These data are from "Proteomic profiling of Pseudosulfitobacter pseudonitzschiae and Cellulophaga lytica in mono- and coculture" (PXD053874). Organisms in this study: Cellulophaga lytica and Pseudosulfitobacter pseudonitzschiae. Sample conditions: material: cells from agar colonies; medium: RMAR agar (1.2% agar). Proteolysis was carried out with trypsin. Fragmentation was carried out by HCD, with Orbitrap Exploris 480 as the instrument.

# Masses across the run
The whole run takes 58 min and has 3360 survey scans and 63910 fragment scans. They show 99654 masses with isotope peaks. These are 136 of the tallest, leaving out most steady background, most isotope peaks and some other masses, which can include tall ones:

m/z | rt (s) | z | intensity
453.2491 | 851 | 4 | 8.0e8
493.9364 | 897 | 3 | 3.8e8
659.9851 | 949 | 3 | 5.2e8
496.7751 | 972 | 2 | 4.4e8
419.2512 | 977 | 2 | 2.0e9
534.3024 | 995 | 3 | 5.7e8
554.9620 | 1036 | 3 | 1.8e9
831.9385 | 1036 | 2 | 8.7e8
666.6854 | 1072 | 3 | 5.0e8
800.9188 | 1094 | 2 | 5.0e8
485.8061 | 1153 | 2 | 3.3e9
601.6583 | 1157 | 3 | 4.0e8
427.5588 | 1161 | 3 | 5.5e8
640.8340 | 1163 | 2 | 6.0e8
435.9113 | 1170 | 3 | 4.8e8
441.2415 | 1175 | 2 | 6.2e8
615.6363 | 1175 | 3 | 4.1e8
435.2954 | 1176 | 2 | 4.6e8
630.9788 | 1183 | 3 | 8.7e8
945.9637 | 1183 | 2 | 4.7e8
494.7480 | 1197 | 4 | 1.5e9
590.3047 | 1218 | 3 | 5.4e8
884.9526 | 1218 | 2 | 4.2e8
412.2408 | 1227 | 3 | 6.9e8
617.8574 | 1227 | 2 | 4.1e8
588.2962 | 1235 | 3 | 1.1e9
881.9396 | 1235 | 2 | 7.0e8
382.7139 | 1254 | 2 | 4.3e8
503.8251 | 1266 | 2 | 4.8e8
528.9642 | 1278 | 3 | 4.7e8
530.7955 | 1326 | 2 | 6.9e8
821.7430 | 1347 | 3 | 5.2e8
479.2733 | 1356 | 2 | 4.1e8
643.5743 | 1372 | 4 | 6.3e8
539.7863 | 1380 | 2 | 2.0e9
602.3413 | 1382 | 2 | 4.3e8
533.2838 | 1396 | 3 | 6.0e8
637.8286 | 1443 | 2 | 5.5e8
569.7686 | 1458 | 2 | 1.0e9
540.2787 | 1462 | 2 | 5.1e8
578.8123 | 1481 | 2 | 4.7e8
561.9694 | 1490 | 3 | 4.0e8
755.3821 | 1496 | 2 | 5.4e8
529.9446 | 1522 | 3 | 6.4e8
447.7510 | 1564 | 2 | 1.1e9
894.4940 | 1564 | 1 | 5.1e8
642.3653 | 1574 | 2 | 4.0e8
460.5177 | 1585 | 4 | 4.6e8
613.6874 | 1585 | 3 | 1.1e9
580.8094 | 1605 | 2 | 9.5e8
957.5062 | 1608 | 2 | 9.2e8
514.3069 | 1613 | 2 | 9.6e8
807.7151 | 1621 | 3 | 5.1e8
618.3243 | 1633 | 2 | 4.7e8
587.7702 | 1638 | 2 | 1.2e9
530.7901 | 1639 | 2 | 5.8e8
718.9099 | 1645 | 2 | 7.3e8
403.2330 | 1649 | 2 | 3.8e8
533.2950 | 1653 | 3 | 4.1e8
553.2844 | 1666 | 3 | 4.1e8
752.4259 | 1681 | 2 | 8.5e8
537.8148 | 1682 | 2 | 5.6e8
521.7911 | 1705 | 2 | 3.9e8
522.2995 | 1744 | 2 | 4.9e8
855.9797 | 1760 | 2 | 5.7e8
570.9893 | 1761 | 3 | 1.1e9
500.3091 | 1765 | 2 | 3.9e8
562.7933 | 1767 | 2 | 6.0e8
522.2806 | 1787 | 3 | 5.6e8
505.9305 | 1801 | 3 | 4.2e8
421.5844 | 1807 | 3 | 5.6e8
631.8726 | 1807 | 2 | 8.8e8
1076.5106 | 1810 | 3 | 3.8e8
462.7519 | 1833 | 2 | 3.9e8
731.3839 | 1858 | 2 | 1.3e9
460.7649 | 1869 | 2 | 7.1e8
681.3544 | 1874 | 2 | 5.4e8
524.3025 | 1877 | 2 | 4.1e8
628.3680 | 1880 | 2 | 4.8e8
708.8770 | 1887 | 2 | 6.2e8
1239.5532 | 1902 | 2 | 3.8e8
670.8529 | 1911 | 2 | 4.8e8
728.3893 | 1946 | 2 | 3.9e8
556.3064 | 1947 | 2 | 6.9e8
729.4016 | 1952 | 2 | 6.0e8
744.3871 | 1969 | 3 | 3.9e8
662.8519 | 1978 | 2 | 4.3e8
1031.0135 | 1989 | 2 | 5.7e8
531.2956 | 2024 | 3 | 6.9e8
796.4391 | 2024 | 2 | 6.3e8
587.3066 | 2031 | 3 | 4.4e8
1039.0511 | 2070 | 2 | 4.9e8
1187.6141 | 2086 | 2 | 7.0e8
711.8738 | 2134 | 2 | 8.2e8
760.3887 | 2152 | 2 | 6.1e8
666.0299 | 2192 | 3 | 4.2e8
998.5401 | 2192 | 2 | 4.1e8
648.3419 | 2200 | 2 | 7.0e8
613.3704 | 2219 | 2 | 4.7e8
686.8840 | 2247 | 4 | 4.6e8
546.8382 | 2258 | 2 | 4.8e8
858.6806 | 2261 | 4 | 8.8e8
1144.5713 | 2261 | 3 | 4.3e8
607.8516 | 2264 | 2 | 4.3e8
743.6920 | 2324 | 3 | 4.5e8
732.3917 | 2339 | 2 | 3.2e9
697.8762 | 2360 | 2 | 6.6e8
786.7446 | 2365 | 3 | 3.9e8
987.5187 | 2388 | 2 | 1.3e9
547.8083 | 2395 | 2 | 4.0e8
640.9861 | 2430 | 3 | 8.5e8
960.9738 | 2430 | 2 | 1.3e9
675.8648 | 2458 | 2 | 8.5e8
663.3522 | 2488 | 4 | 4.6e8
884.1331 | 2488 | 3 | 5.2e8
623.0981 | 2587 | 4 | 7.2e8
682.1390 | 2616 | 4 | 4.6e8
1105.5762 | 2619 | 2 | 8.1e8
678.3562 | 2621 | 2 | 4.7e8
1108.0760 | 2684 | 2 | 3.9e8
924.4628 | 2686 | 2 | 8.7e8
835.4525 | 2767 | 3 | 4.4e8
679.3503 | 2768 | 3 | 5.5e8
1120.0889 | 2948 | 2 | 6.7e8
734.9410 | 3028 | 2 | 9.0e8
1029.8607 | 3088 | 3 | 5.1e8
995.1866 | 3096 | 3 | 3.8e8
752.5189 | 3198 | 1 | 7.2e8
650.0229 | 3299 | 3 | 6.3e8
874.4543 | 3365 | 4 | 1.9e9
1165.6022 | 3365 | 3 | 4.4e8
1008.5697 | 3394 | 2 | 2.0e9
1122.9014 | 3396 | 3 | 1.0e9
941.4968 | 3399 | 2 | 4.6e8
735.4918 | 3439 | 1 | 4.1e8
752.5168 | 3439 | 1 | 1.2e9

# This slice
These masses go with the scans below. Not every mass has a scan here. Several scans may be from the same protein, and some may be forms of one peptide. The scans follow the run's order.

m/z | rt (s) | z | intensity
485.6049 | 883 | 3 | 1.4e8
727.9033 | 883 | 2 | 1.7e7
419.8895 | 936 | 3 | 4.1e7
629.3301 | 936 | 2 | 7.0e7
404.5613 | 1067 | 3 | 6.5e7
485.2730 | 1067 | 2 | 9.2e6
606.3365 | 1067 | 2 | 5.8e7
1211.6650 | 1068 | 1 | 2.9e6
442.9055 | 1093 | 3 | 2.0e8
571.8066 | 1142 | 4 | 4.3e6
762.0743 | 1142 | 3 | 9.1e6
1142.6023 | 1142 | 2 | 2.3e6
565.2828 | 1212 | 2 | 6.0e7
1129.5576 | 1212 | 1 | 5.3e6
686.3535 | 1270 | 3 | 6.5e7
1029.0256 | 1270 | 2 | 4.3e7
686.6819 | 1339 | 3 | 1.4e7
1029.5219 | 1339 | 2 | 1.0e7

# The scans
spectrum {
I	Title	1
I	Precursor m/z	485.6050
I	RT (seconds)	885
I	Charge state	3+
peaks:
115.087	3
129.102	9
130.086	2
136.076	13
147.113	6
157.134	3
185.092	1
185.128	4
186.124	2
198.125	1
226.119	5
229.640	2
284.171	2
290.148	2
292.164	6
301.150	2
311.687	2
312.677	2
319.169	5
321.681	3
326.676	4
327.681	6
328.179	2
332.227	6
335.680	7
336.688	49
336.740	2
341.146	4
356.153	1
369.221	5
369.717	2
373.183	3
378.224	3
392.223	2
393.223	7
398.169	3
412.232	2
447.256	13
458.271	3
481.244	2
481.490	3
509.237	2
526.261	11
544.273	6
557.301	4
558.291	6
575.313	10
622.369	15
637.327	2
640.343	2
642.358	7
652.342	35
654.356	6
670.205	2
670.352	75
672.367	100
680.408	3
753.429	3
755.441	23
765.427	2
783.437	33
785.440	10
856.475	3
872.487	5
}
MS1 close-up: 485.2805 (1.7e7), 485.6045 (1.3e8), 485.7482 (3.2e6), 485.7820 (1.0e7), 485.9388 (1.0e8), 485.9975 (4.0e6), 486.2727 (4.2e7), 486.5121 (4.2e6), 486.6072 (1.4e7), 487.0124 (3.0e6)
Ion assignments: 147.11 -> y1, 332.23 -> y3, 447.26 -> y4, 575.31 -> y5, 672.37 -> y6, 336.69 -> y6^2+, 872.49 -> y8, 373.18 -> b3, 292.16 -> b5^2+, 670.35 -> b6, 335.68 -> b6^2+, 783.44 -> b7, 392.22 -> b7^2+, 129.10 -> y1-H2O, 130.09 -> y1-NH3, 557.30 -> y5-H2O, 558.29 -> y5-NH3, 654.36 -> y6-H2O, 327.68 -> y6-H2O^2+, 356.15 -> b3-NH3, 652.34 -> b6-H2O, 326.68 -> b6-H2O^2+, 765.43 -> b7-H2O, 642.36 -> a6, 755.44 -> a7, 185.09 -> internal PS, 186.12 -> internal GK, 198.13 -> internal PQ-CO, 226.12 -> internal PQ, 301.15 -> internal DGK, 341.15 -> internal PQD, 398.17 -> internal PQDG, 526.26 -> internal PQDGK
Match: SRELPSLPQDGKK [0.98]

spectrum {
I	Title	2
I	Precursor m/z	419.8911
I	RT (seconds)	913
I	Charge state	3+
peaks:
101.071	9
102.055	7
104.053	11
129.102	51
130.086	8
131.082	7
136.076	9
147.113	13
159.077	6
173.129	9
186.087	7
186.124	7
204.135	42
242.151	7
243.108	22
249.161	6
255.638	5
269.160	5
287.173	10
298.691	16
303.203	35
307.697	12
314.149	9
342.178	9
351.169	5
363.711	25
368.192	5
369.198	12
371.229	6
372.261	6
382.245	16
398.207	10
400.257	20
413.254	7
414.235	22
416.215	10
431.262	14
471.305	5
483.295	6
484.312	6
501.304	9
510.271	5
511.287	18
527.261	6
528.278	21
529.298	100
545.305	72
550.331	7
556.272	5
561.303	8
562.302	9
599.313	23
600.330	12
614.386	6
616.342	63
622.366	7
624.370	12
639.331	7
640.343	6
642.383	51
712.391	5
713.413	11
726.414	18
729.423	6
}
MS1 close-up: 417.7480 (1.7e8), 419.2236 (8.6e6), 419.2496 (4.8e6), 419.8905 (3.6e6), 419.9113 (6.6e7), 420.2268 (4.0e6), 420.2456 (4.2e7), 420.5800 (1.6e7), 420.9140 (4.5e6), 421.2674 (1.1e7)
Ion assignments: 147.11 -> y1, 372.26 -> y3, 726.41 -> y6, 363.71 -> y6^2+, 556.27 -> b10^2+, 129.10 -> y1-H2O, 130.09 -> y1-NH3, 483.30 -> y4-NH3, 242.15 -> y4-NH3^2+, 102.06 -> a1, 101.07 -> imm(Q), 104.05 -> imm(M)
Match: EAMSLPEQPKK [0.90]
Further peaks fit a co-eluting peptide: GTKIEIANQVGK (3+, m/z 419.91): 159.08 -> b2, 204.14 -> y2, 287.17 -> b3, 303.20 -> y3, 400.26 -> b4, 431.26 -> y4, 529.30 -> b5, 545.31 -> y5, 616.34 -> y6, 642.38 -> b6, 729.42 -> y7

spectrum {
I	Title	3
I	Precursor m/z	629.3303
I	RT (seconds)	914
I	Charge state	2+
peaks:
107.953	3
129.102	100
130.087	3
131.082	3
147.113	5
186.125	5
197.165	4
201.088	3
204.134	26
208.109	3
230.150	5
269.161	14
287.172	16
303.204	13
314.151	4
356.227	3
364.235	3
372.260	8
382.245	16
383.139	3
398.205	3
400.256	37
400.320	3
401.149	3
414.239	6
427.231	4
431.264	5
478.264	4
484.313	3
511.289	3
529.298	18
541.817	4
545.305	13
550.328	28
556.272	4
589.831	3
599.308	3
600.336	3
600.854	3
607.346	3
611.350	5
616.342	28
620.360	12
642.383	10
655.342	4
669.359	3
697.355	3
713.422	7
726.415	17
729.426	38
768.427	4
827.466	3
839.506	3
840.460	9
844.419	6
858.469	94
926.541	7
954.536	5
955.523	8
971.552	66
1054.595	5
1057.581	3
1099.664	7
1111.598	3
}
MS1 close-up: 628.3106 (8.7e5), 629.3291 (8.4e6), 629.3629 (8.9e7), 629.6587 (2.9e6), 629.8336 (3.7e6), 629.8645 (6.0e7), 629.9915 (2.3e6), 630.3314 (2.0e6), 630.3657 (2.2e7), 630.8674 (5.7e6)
The same neutral mass as scan 2, at another charge and at about the same time. The peaks in common include that scan's b10^2+, y1, y3 and y6.
Ion assignments: 147.11 -> y1, 372.26 -> y3, 726.42 -> y6, 839.51 -> y7, 926.54 -> y8, 1057.58 -> y9, 529.30 -> y9^2+, 201.09 -> b2, 556.27 -> b10^2+, 129.10 -> y1-H2O, 130.09 -> y1-NH3, 611.35 -> y5-H2O, 1111.60 -> y10-NH3, 401.15 -> b4-H2O
Match: EAMSLPEQPKK [0.90]
Further peaks fit a co-eluting peptide: GTKIEIANQVGK (2+, m/z 629.36): 204.13 -> y2, 287.17 -> b3, 303.20 -> y3, 400.26 -> b4, 431.26 -> y4, 545.31 -> y5, 616.34 -> y6, 642.38 -> b6, 713.42 -> b7, 729.43 -> y7, 827.47 -> b8, 858.47 -> y8, 955.52 -> b9, 971.55 -> y9, 1054.60 -> b10

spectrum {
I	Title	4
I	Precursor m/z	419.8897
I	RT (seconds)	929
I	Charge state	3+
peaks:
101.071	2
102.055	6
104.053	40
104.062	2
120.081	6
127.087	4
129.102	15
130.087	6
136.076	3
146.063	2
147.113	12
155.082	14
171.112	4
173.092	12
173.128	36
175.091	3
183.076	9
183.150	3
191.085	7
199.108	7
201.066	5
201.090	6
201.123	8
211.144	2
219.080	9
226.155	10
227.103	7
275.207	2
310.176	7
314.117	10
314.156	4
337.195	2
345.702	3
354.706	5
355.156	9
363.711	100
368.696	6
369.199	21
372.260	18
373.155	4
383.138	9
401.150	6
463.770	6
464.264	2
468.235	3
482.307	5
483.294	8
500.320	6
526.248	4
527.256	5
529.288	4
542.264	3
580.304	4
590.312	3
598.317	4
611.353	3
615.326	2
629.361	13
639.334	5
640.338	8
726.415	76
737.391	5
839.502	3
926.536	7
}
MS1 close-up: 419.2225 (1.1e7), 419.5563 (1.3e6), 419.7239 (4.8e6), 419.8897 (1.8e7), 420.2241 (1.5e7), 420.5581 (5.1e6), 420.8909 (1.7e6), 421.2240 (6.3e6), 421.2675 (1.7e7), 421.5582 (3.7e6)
The same neutral mass as scan 3, at another charge and at about the same time. The peaks in common include scan 3's b2, y1, y3, y6, y7, y8 and y9^2+.
Ion assignments: 147.11 -> y1, 275.21 -> y2, 372.26 -> y3, 500.32 -> y4, 629.36 -> y5, 726.42 -> y6, 363.71 -> y6^2+, 839.50 -> y7, 926.54 -> y8, 463.77 -> y8^2+, 529.29 -> y9^2+, 201.09 -> b2, 129.10 -> y1-H2O, 130.09 -> y1-NH3, 482.31 -> y4-H2O, 483.29 -> y4-NH3, 611.35 -> y5-H2O, 354.71 -> y6-H2O^2+, 183.08 -> b2-H2O, 314.12 -> b3-H2O, 401.15 -> b4-H2O, 102.06 -> a1, 173.09 -> a2, 173.13 -> internal SL-CO, 183.15 -> internal LP-CO, 191.09 -> internal MS-CO, 199.11 -> internal PE-CO, 201.12 -> internal SL, 211.14 -> internal LP, 219.08 -> internal MS, 226.16 -> internal PK, 227.10 -> internal PE, 101.07 -> imm(Q), 104.05 -> imm(M)
Match: EAMSLPEQPKK [0.99]

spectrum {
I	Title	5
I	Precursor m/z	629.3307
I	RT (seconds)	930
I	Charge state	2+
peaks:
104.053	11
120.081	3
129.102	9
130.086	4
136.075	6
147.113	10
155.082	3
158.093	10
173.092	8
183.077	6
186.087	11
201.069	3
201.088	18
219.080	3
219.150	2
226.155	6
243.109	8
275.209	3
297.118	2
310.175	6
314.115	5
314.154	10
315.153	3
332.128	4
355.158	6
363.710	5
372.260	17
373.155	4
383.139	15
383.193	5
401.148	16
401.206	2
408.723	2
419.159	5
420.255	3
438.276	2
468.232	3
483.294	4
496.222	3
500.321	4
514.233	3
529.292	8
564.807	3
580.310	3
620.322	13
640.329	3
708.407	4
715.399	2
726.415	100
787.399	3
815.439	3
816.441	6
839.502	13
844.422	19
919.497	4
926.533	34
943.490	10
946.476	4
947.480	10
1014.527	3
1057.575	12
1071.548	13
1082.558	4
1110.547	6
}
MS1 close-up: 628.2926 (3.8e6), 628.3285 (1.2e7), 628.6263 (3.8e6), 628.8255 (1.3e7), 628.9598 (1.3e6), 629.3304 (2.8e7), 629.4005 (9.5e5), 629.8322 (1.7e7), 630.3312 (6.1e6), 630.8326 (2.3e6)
The same neutral mass as scan 4, in a different charge state and at about the same time. The peaks in common include that scan's y2, y3, y4, y6, y6^2+, y7, y8 and y9^2+.
Ion assignments: 147.11 -> y1, 275.21 -> y2, 372.26 -> y3, 500.32 -> y4, 726.42 -> y6, 363.71 -> y6^2+, 839.50 -> y7, 420.26 -> y7^2+, 926.53 -> y8, 1057.58 -> y9, 529.29 -> y9^2+, 564.81 -> y10^2+, 201.09 -> b2, 332.13 -> b3, 419.16 -> b4, 129.10 -> y1-H2O, 130.09 -> y1-NH3, 483.29 -> y4-NH3, 708.41 -> y6-H2O, 183.08 -> b2-H2O, 314.12 -> b3-H2O, 401.15 -> b4-H2O, 514.23 -> b5-H2O, 173.09 -> a2, 620.32 -> parent-H2O^2+, 201.07 -> internal MS-H2O, 219.08 -> internal MS, 226.16 -> internal PK, 580.31 -> internal PEQPK, 104.05 -> imm(M)
Match: EAMSLPEQPKK [0.99]

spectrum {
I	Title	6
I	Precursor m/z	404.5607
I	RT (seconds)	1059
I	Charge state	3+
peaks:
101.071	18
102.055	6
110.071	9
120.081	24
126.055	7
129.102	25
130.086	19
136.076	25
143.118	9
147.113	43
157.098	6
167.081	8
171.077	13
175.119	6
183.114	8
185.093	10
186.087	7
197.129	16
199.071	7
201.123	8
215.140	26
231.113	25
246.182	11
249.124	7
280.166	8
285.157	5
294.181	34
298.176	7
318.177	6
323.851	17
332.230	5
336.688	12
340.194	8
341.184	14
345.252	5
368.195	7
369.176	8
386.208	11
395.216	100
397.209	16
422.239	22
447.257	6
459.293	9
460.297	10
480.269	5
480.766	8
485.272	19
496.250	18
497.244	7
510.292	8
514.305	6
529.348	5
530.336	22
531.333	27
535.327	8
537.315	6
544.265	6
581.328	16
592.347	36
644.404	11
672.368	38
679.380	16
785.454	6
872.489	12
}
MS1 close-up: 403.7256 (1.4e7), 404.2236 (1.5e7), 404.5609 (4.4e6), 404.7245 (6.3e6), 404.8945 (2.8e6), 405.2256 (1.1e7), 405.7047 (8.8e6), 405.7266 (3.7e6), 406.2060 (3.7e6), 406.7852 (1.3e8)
Against scan 1, this peptide measures about 243.13 Da lighter. Recurring here: that scan's y1, y3, y4, y6, y6^2+ and y8.
Ion assignments: 147.11 -> y1, 332.23 -> y3, 447.26 -> y4, 672.37 -> y6, 336.69 -> y6^2+, 785.45 -> y7, 872.49 -> y8, 485.27 -> y9^2+, 323.85 -> y9^3+, 129.10 -> y1-H2O, 130.09 -> y1-NH3, 102.06 -> a1, 215.14 -> a2, 280.17 -> internal LPS-H2O, 298.18 -> internal LPS, 101.07 -> imm(Q)
Match: ELPSLPQDGKK [0.99]
Further peaks fit a co-eluting peptide: QSGLQFK (2+, m/z 404.22): 294.18 -> y2, 422.24 -> y3, 535.33 -> y4, 592.35 -> y5, 679.38 -> y6

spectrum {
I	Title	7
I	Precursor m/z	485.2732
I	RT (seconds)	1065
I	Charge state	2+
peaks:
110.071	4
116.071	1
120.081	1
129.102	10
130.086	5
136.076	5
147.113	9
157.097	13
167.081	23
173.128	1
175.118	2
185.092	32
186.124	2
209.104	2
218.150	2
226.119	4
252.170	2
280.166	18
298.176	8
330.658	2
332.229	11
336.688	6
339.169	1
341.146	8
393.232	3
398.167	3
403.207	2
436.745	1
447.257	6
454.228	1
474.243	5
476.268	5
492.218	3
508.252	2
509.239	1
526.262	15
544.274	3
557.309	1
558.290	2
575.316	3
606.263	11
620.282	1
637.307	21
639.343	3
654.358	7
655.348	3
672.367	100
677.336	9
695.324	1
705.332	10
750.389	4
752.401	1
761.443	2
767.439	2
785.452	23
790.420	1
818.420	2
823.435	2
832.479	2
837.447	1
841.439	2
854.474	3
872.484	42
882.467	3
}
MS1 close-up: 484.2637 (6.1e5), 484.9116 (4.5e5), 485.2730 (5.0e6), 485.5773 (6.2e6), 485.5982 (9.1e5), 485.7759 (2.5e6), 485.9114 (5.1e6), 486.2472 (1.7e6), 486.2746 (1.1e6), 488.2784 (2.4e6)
Relative to scan 6, this peptide measures about 242.13 Da lighter. Recurring here: that scan's y1, y3, y4, y6, y6^2+, y7 and y8.
Ion assignments: 147.11 -> y1, 332.23 -> y3, 447.26 -> y4, 575.32 -> y5, 672.37 -> y6, 336.69 -> y6^2+, 785.45 -> y7, 393.23 -> y7^2+, 872.48 -> y8, 436.75 -> y8^2+, 185.09 -> b2, 298.18 -> b3, 823.44 -> b8, 129.10 -> y1-H2O, 130.09 -> y1-NH3, 557.31 -> y5-H2O, 558.29 -> y5-NH3, 654.36 -> y6-H2O, 767.44 -> y7-H2O, 854.47 -> y8-H2O, 167.08 -> b2-H2O, 280.17 -> b3-H2O, 157.10 -> a2, 476.27 -> parent-H2O^2+, 186.12 -> internal GK, 226.12 -> internal PQ, 341.15 -> internal PQD, 398.17 -> internal PQDG, 454.23 -> internal LPQD, 526.26 -> internal PQDGK
Match: PSLPQDGKK [0.99]

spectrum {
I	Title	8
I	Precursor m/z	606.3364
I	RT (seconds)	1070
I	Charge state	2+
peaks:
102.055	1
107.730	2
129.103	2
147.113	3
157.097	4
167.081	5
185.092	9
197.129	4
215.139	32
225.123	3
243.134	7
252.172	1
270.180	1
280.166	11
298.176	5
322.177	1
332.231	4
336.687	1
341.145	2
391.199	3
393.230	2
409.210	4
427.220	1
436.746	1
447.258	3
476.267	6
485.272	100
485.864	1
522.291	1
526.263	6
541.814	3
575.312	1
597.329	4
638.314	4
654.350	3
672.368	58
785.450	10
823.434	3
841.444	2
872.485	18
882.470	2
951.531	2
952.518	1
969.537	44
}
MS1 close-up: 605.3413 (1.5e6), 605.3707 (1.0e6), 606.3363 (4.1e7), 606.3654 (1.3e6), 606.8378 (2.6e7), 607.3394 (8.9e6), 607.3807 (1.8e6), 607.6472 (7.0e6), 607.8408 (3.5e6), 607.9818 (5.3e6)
Same neutral mass as scan 6, in a different charge state and at about the same time. The peaks in common include scan 6's y1, y3, y4, y6, y6^2+, y7, y8 and y9^2+.
Ion assignments: 147.11 -> y1, 332.23 -> y3, 447.26 -> y4, 575.31 -> y5, 672.37 -> y6, 336.69 -> y6^2+, 785.45 -> y7, 393.23 -> y7^2+, 872.49 -> y8, 436.75 -> y8^2+, 969.54 -> y9, 485.27 -> y9^2+, 541.81 -> y10^2+, 243.13 -> b2, 427.22 -> b4, 129.10 -> y1-H2O, 654.35 -> y6-H2O, 951.53 -> y9-H2O, 952.52 -> y9-NH3, 476.27 -> y9-H2O^2+, 225.12 -> b2-H2O, 322.18 -> b3-H2O, 409.21 -> b4-H2O, 522.29 -> b5-H2O, 102.06 -> a1, 215.14 -> a2, 597.33 -> parent-H2O^2+, 157.10 -> internal PS-CO, 167.08 -> internal PS-H2O, 185.09 -> internal PS, 280.17 -> internal LPS-H2O, 298.18 -> internal LPS, 341.15 -> internal PQD, 526.26 -> internal PQDGK, 638.31 -> internal PSLPQD
Match: ELPSLPQDGKK [0.99]

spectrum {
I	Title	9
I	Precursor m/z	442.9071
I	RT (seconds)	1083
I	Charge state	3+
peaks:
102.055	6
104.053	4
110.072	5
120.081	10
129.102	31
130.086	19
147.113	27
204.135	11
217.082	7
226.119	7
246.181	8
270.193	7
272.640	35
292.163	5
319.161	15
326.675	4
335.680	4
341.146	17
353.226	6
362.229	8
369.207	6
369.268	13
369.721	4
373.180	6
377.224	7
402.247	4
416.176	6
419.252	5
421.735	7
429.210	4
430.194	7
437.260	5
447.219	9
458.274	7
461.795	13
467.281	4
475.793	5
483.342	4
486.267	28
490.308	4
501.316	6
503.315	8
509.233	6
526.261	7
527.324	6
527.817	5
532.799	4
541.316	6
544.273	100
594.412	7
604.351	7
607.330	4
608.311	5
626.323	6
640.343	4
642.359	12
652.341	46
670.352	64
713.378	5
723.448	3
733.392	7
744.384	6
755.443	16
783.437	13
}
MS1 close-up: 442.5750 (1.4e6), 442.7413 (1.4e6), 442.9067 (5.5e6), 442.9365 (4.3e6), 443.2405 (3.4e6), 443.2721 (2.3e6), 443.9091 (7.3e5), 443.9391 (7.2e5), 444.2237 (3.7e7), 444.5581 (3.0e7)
Relative to scan 1, this peptide measures about 128.09 Da lighter. Shared peaks include that scan's b3, b5^2+, b6, b6^2+, b7 and y1. Moved by the same mass, divided by the ion's charge: scan 1's y3 to 204.14 (y2 here), y4 to 319.16 (y3 here), y5 to 447.22 (y4 here), y6 to 544.27 (y5 here), y6^2+ to 272.64 (y5^2+ here).
Ion assignments: 147.11 -> y1, 204.14 -> y2, 319.16 -> y3, 447.22 -> y4, 544.27 -> y5, 272.64 -> y5^2+, 744.38 -> y7, 373.18 -> b3, 486.27 -> b4, 292.16 -> b5^2+, 670.35 -> b6, 335.68 -> b6^2+, 783.44 -> b7, 129.10 -> y1-H2O, 130.09 -> y1-NH3, 429.21 -> y4-H2O, 430.19 -> y4-NH3, 526.26 -> y5-H2O, 652.34 -> b6-H2O, 326.68 -> b6-H2O^2+, 458.27 -> a4, 642.36 -> a6, 755.44 -> a7, 226.12 -> internal PQ, 341.15 -> internal PQD, 102.06 -> imm(E)
Match: SRELPSLPQDGK [0.99]
Further peaks fit a co-eluting peptide: IRVPKENIMVK (3+, m/z 442.94): 246.18 -> y2, 270.19 -> b2, 377.22 -> y3, 490.31 -> y4, 594.41 -> b5, 604.35 -> y5, 723.45 -> b6, 733.39 -> y6

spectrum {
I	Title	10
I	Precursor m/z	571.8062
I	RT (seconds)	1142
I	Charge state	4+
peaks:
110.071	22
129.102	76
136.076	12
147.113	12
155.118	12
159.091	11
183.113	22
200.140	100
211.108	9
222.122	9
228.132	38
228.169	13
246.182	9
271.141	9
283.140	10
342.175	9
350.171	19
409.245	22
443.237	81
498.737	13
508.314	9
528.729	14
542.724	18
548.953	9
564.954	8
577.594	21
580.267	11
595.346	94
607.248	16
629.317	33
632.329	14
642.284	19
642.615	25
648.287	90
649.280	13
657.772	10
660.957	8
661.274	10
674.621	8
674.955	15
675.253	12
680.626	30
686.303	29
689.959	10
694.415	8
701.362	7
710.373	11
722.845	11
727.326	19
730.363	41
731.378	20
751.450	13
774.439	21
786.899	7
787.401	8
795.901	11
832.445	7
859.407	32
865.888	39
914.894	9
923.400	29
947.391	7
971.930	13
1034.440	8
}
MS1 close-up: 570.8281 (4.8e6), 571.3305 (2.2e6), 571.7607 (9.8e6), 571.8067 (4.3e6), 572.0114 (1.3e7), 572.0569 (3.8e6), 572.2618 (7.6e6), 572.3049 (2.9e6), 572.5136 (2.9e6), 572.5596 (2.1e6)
Ion assignments: 147.11 -> y1, 246.18 -> y2, 409.25 -> y3, 508.31 -> y4, 595.35 -> y5, 694.42 -> y6, 228.17 -> b2, 632.33 -> b6, 832.45 -> b8, 710.37 -> b14^2+, 795.90 -> b16^2+, 129.10 -> y1-H2O, 701.36 -> b14-H2O^2+, 786.90 -> b16-H2O^2+, 787.40 -> b16-NH3^2+, 136.08 -> imm(Y)
Match: VKTSSEVTKVDTSGNGVSVYVK [0.99]
Further peaks fit a co-eluting peptide: NLNPDGNDREYHETWPNGR (4+, m/z 571.76): 342.18 -> b3, 443.24 -> y4, 629.32 -> y5, 730.36 -> y6, 859.41 -> y7

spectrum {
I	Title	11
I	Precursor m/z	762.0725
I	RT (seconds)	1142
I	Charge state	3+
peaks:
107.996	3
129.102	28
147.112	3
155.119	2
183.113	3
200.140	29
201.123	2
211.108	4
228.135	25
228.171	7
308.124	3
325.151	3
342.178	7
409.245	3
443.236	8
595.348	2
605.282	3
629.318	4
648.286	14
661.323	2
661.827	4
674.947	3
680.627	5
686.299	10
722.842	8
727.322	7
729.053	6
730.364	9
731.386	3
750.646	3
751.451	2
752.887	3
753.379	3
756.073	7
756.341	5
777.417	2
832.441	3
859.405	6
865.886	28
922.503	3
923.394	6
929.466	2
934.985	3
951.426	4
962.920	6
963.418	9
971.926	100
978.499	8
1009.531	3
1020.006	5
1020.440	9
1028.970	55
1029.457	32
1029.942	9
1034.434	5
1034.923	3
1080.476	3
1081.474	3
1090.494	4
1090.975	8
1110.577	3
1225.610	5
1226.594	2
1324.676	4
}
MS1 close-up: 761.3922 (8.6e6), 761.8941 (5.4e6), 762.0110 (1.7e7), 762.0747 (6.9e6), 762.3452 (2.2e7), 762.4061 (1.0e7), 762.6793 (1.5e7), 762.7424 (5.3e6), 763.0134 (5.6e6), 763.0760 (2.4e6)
The same neutral mass as scan 10, in a different charge state and at about the same time. The peaks in common include that scan's b2, b8, y1, y3 and y5.
Ion assignments: 147.11 -> y1, 409.25 -> y3, 595.35 -> y5, 922.50 -> y9, 1009.53 -> y10, 1110.58 -> y11, 1225.61 -> y12, 1324.68 -> y13, 777.42 -> y15^2+, 934.99 -> y18^2+, 978.50 -> y19^2+, 729.05 -> y21^3+, 228.17 -> b2, 731.39 -> b7, 832.44 -> b8, 1020.01 -> b20^2+, 129.10 -> y1-H2O, 756.07 -> parent-H2O^3+
Match: VKTSSEVTKVDTSGNGVSVYVK [0.90]
Further peaks fit a co-eluting peptide: NLNPDGNDREYHETWPNGR (3+, m/z 762.01): 228.14 -> b2, 342.18 -> b3, 443.24 -> y4, 629.32 -> y5, 730.36 -> y6, 859.41 -> y7

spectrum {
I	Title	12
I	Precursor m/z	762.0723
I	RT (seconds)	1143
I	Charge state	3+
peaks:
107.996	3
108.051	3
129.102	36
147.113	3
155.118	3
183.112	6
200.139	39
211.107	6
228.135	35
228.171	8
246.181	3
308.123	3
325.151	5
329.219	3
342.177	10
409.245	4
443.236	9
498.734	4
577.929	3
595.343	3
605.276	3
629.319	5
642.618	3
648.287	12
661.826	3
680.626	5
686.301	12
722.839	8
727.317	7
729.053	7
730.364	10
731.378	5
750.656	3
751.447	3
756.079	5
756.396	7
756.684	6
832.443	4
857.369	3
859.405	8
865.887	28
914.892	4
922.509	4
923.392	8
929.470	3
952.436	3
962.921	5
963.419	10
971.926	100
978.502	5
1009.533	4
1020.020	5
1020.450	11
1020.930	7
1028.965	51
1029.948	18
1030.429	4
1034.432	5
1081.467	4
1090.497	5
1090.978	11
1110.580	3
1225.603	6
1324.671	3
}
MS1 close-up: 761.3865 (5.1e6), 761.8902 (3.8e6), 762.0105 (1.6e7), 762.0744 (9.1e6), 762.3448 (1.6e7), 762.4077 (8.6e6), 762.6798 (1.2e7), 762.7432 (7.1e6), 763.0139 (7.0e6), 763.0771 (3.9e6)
Same precursor as scan 11 and at about the same time. Shared peaks include that scan's y5, y9, y10, y11, y12, y13, y19^2+ and y21^3+.
Ion assignments: 147.11 -> y1, 246.18 -> y2, 409.25 -> y3, 595.34 -> y5, 922.51 -> y9, 1009.53 -> y10, 1110.58 -> y11, 1225.60 -> y12, 1324.67 -> y13, 978.50 -> y19^2+, 729.05 -> y21^3+, 228.17 -> b2, 329.22 -> b3, 832.44 -> b8, 1020.02 -> b20^2+, 129.10 -> y1-H2O, 756.40 -> parent-NH3^3+
Match: VKTSSEVTKVDTSGNGVSVYVK [0.90]
Further peaks fit a co-eluting peptide: NLNPDGNDREYHETWPNGR (3+, m/z 762.01): 228.14 -> b2, 342.18 -> b3, 443.24 -> y4, 629.32 -> y5, 730.36 -> y6, 859.41 -> y7

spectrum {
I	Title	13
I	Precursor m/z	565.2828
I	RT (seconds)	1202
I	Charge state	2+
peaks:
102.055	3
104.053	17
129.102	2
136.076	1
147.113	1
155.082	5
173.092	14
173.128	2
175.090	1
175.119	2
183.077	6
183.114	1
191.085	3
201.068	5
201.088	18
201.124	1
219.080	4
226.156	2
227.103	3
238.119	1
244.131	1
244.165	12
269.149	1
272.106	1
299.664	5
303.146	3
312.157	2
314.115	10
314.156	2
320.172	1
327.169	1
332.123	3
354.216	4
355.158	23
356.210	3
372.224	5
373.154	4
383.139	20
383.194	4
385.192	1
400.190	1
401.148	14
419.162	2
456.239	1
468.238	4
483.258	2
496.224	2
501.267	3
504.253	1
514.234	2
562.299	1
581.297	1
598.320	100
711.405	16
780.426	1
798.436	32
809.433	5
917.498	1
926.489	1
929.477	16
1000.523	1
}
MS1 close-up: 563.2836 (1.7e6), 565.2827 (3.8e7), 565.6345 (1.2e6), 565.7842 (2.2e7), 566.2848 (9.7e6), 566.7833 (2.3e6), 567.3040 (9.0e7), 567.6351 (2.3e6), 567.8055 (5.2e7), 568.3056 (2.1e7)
Against scan 3, the neutral mass is about 128.10 Da lighter. Recurring here: that scan's b2 and y1. Shifted by that mass: scan 3's y3 to 244.17 (y2 here), y6 to 598.32 (y5 here), y7 to 711.41 (y6 here), y8 to 798.44 (y7 here), y9 to 929.48 (y8 here).
Ion assignments: 147.11 -> y1, 244.17 -> y2, 372.22 -> y3, 501.27 -> y4, 598.32 -> y5, 299.66 -> y5^2+, 711.41 -> y6, 356.21 -> y6^2+, 798.44 -> y7, 929.48 -> y8, 1000.52 -> y9, 201.09 -> b2, 419.16 -> b4, 129.10 -> y1-H2O, 226.16 -> y2-H2O, 354.22 -> y3-H2O, 483.26 -> y4-H2O, 581.30 -> y5-NH3, 780.43 -> y7-H2O, 456.24 -> y8-H2O^2+, 183.08 -> b2-H2O, 314.12 -> b3-H2O, 401.15 -> b4-H2O, 514.23 -> b5-H2O, 102.06 -> a1, 173.09 -> a2, 173.13 -> internal SL-CO, 183.11 -> internal SL-H2O, 191.09 -> internal MS-CO, 201.07 -> internal MS-H2O, 201.12 -> internal SL, 219.08 -> internal MS, 227.10 -> internal PE, 104.05 -> imm(M)
Match: EAMSLPEQPK [0.99]

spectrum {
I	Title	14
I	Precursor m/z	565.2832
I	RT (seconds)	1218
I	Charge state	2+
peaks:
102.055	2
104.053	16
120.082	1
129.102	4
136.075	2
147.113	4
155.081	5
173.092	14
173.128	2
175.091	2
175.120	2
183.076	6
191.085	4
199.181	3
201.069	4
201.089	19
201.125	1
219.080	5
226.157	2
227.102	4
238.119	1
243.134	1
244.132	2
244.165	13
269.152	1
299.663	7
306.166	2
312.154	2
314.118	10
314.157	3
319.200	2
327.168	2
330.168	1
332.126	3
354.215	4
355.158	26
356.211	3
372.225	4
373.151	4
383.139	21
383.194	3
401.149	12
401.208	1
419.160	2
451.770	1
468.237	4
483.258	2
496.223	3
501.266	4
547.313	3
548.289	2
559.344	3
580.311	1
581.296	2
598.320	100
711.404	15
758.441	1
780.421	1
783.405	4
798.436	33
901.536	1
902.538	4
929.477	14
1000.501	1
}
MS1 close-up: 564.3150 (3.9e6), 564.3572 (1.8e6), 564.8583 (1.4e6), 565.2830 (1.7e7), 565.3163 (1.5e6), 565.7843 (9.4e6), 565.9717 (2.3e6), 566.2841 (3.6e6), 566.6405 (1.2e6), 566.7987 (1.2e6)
The same precursor as scan 13 and at about the same time. Recurring here: that scan's y2, y3, y4, y5, y5^2+, y6, y7 and y8.
Ion assignments: 147.11 -> y1, 244.17 -> y2, 372.23 -> y3, 501.27 -> y4, 598.32 -> y5, 299.66 -> y5^2+, 711.40 -> y6, 798.44 -> y7, 929.48 -> y8, 201.09 -> b2, 332.13 -> b3, 419.16 -> b4, 129.10 -> y1-H2O, 226.16 -> y2-H2O, 354.22 -> y3-H2O, 483.26 -> y4-H2O, 580.31 -> y5-H2O, 581.30 -> y5-NH3, 780.42 -> y7-H2O, 183.08 -> b2-H2O, 314.12 -> b3-H2O, 401.15 -> b4-H2O, 102.06 -> a1, 173.09 -> a2, 173.13 -> internal SL-CO, 191.09 -> internal MS-CO, 201.07 -> internal MS-H2O, 201.13 -> internal SL, 219.08 -> internal MS, 227.10 -> internal PE, 355.16 -> internal PEQ, 104.05 -> imm(M)
Match: EAMSLPEQPK [0.99]

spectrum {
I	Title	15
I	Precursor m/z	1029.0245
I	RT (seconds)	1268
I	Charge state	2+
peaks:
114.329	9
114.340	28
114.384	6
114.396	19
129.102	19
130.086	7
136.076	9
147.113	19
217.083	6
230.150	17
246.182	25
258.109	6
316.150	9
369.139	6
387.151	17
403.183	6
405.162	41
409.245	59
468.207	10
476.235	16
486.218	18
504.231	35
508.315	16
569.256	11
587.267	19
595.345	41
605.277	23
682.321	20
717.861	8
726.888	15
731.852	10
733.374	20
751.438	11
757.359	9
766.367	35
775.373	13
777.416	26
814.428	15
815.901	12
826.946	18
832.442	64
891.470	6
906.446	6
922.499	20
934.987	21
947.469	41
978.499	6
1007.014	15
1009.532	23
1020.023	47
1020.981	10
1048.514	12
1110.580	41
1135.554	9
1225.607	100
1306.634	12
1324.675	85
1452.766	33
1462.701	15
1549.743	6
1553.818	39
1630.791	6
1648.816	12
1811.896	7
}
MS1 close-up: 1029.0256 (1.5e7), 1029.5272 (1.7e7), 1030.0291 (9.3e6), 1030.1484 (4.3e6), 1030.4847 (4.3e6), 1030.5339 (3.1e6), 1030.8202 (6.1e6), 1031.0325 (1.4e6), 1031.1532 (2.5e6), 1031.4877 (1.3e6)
Compared with scan 12, this peptide measures about 227.16 Da lighter. Recurring here: that scan's y3, y5, y9, y10, y11, y12, y13 and y19^2+. Moved by the same mass, divided by the ion's charge: that scan's b8 to 605.28 (b6 here), b20^2+ to 906.45 (b18^2+ here).
Ion assignments: 147.11 -> y1, 246.18 -> y2, 409.25 -> y3, 508.32 -> y4, 595.35 -> y5, 751.44 -> y7, 922.50 -> y9, 1009.53 -> y10, 1110.58 -> y11, 1225.61 -> y12, 1324.68 -> y13, 1452.77 -> y14, 726.89 -> y14^2+, 1553.82 -> y15, 777.42 -> y15^2+, 826.95 -> y16^2+, 891.47 -> y17^2+, 934.99 -> y18^2+, 978.50 -> y19^2+, 405.16 -> b4, 504.23 -> b5, 605.28 -> b6, 733.37 -> b7, 832.44 -> b8, 947.47 -> b9, 1048.51 -> b10, 1135.55 -> b11, 682.32 -> b14^2+, 1462.70 -> b15, 731.85 -> b15^2+, 1549.74 -> b16, 775.37 -> b16^2+, 1648.82 -> b17, 906.45 -> b18^2+, 129.10 -> y1-H2O, 130.09 -> y1-NH3, 258.11 -> b3-H2O, 387.15 -> b4-H2O, 486.22 -> b5-H2O, 587.27 -> b6-H2O, 814.43 -> b8-H2O, 766.37 -> b16-H2O^2+, 1630.79 -> b17-H2O, 815.90 -> b17-H2O^2+, 476.24 -> a5, 1020.02 -> parent-H2O^2+, 217.08 -> internal SE, 230.15 -> internal TK, 316.15 -> internal SEV, 403.18 -> internal SSEV, 136.08 -> imm(Y)
Match: TSSEVTKVDTSGNGVSVYVK [0.99]

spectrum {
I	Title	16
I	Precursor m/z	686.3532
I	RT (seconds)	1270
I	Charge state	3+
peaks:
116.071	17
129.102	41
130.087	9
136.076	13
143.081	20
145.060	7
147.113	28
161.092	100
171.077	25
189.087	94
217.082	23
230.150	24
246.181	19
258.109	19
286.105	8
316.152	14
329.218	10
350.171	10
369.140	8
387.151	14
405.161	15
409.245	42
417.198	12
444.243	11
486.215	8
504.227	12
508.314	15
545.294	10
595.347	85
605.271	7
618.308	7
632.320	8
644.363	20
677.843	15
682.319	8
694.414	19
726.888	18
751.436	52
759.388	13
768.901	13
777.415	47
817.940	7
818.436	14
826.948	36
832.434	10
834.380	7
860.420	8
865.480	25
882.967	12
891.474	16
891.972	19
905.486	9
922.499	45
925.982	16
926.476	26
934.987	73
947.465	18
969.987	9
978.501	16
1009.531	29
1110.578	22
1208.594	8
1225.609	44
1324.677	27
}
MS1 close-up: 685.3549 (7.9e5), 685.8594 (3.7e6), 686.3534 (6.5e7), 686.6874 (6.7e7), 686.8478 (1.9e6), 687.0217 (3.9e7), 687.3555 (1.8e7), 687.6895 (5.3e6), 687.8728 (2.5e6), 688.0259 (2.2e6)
Same neutral mass as scan 15, at another charge and at about the same time. The peaks in common include scan 15's y12, y13, y14^2+, y15^2+, y16^2+, y17^2+, y18^2+ and y19^2+.
Ion assignments: 147.11 -> y1, 246.18 -> y2, 409.25 -> y3, 508.31 -> y4, 595.35 -> y5, 694.41 -> y6, 751.44 -> y7, 865.48 -> y8, 922.50 -> y9, 1009.53 -> y10, 1110.58 -> y11, 1225.61 -> y12, 1324.68 -> y13, 726.89 -> y14^2+, 777.42 -> y15^2+, 826.95 -> y16^2+, 891.47 -> y17^2+, 934.99 -> y18^2+, 978.50 -> y19^2+, 189.09 -> b2, 405.16 -> b4, 504.23 -> b5, 605.27 -> b6, 832.43 -> b8, 947.47 -> b9, 682.32 -> b14^2+, 129.10 -> y1-H2O, 130.09 -> y1-NH3, 768.90 -> y15-NH3^2+, 817.94 -> y16-H2O^2+, 818.44 -> y16-NH3^2+, 925.98 -> y18-H2O^2+, 926.48 -> y18-NH3^2+, 969.99 -> y19-NH3^2+, 171.08 -> b2-H2O, 258.11 -> b3-H2O, 387.15 -> b4-H2O, 486.22 -> b5-H2O, 161.09 -> a2, 145.06 -> internal SG, 217.08 -> internal SE, 230.15 -> internal TK, 316.15 -> internal SEV, 329.22 -> internal VTK, 350.17 -> internal SVY, 417.20 -> internal SEVT, 444.24 -> internal TKVD, 136.08 -> imm(Y), 891.97 -> y17^2+ 13C
Match: TSSEVTKVDTSGNGVSVYVK [0.99]

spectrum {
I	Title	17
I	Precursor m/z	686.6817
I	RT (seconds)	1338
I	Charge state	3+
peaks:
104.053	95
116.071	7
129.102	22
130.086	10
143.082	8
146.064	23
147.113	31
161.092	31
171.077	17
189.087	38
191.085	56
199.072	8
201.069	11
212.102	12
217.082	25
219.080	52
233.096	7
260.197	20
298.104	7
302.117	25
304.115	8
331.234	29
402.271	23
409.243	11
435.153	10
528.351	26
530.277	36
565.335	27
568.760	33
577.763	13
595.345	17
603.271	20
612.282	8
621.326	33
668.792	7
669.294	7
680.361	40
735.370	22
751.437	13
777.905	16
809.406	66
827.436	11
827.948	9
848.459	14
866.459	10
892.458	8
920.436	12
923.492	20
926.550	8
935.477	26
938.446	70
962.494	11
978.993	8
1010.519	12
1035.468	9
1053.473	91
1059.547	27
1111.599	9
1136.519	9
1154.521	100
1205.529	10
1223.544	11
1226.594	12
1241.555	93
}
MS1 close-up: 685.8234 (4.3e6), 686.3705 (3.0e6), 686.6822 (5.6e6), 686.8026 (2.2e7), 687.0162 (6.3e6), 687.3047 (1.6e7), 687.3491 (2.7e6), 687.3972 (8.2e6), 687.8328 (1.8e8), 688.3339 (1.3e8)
Compared with scan 16, this peptide measures about 0.99 Da heavier. Shared peaks include that scan's b2, y1, y3, y5 and y7. Shifted by that mass, divided by the ion's charge: that scan's y8 to 866.46, y9 to 923.49, y10 to 1010.52, y12 to 1226.59, y15^2+ to 777.91.
Ion assignments: 147.11 -> y1, 409.24 -> y3, 595.35 -> y5, 751.44 -> y7, 866.46 -> y8, 923.49 -> y9, 1010.52 -> y10, 1226.59 -> y12, 777.91 -> y15^2+, 827.44 -> y16^2+, 935.48 -> y18^2+, 978.99 -> y19^2+, 189.09 -> b2, 129.10 -> y1-H2O, 130.09 -> y1-NH3, 848.46 -> y8-H2O, 171.08 -> b2-H2O, 161.09 -> a2
Match: TSSEVTKVDTSGN(+0.98)GVSVYVK [0.98]

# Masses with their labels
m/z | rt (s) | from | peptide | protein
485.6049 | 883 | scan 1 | SRELPSLPQDGKK | Dihydrolipoyl dehydrogenase (F0RGK3)
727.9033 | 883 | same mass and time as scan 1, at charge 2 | SRELPSLPQDGKK | Dihydrolipoyl dehydrogenase (F0RGK3)
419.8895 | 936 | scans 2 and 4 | EAMSLPEQPKK | Dihydrolipoyl dehydrogenase (F0RGK3)
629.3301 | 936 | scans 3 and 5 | EAMSLPEQPKK | Dihydrolipoyl dehydrogenase (F0RGK3)
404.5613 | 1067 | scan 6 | ELPSLPQDGKK | Dihydrolipoyl dehydrogenase (F0RGK3)
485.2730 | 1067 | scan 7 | PSLPQDGKK | Dihydrolipoyl dehydrogenase (F0RGK3)
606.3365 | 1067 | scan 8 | ELPSLPQDGKK | Dihydrolipoyl dehydrogenase (F0RGK3)
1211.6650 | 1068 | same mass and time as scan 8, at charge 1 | ELPSLPQDGKK | Dihydrolipoyl dehydrogenase (F0RGK3)
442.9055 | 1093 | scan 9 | SRELPSLPQDGK | Dihydrolipoyl dehydrogenase (F0RGK3)
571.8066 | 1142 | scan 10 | VKTSSEVTKVDTSGNGVSVYVK | Dihydrolipoyl dehydrogenase (F0RGK3)
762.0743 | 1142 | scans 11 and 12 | VKTSSEVTKVDTSGNGVSVYVK | Dihydrolipoyl dehydrogenase (F0RGK3)
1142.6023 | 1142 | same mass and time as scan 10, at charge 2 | VKTSSEVTKVDTSGNGVSVYVK | Dihydrolipoyl dehydrogenase (F0RGK3)
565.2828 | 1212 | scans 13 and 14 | EAMSLPEQPK | Dihydrolipoyl dehydrogenase (F0RGK3)
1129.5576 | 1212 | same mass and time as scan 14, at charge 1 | EAMSLPEQPK | Dihydrolipoyl dehydrogenase (F0RGK3)
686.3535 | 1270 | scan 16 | TSSEVTKVDTSGNGVSVYVK | Dihydrolipoyl dehydrogenase (F0RGK3)
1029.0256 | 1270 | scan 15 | TSSEVTKVDTSGNGVSVYVK | Dihydrolipoyl dehydrogenase (F0RGK3)
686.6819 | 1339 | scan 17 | TSSEVTKVDTSGN(+0.98)GVSVYVK | Dihydrolipoyl dehydrogenase (F0RGK3)
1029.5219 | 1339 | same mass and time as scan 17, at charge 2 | TSSEVTKVDTSGN(+0.98)GVSVYVK | Dihydrolipoyl dehydrogenase (F0RGK3)

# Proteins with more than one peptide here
- Scans 1, 2, 3, 4, 5, 6, 7, 8, 9, 10, 11, 12, 13, 14, 15, 16 and 17: 8 peptides of Dihydrolipoyl dehydrogenase (Celly_0193, F0RGK3). These scans cover residues 146-158, 164-174 and 230-251 of its 463 residues.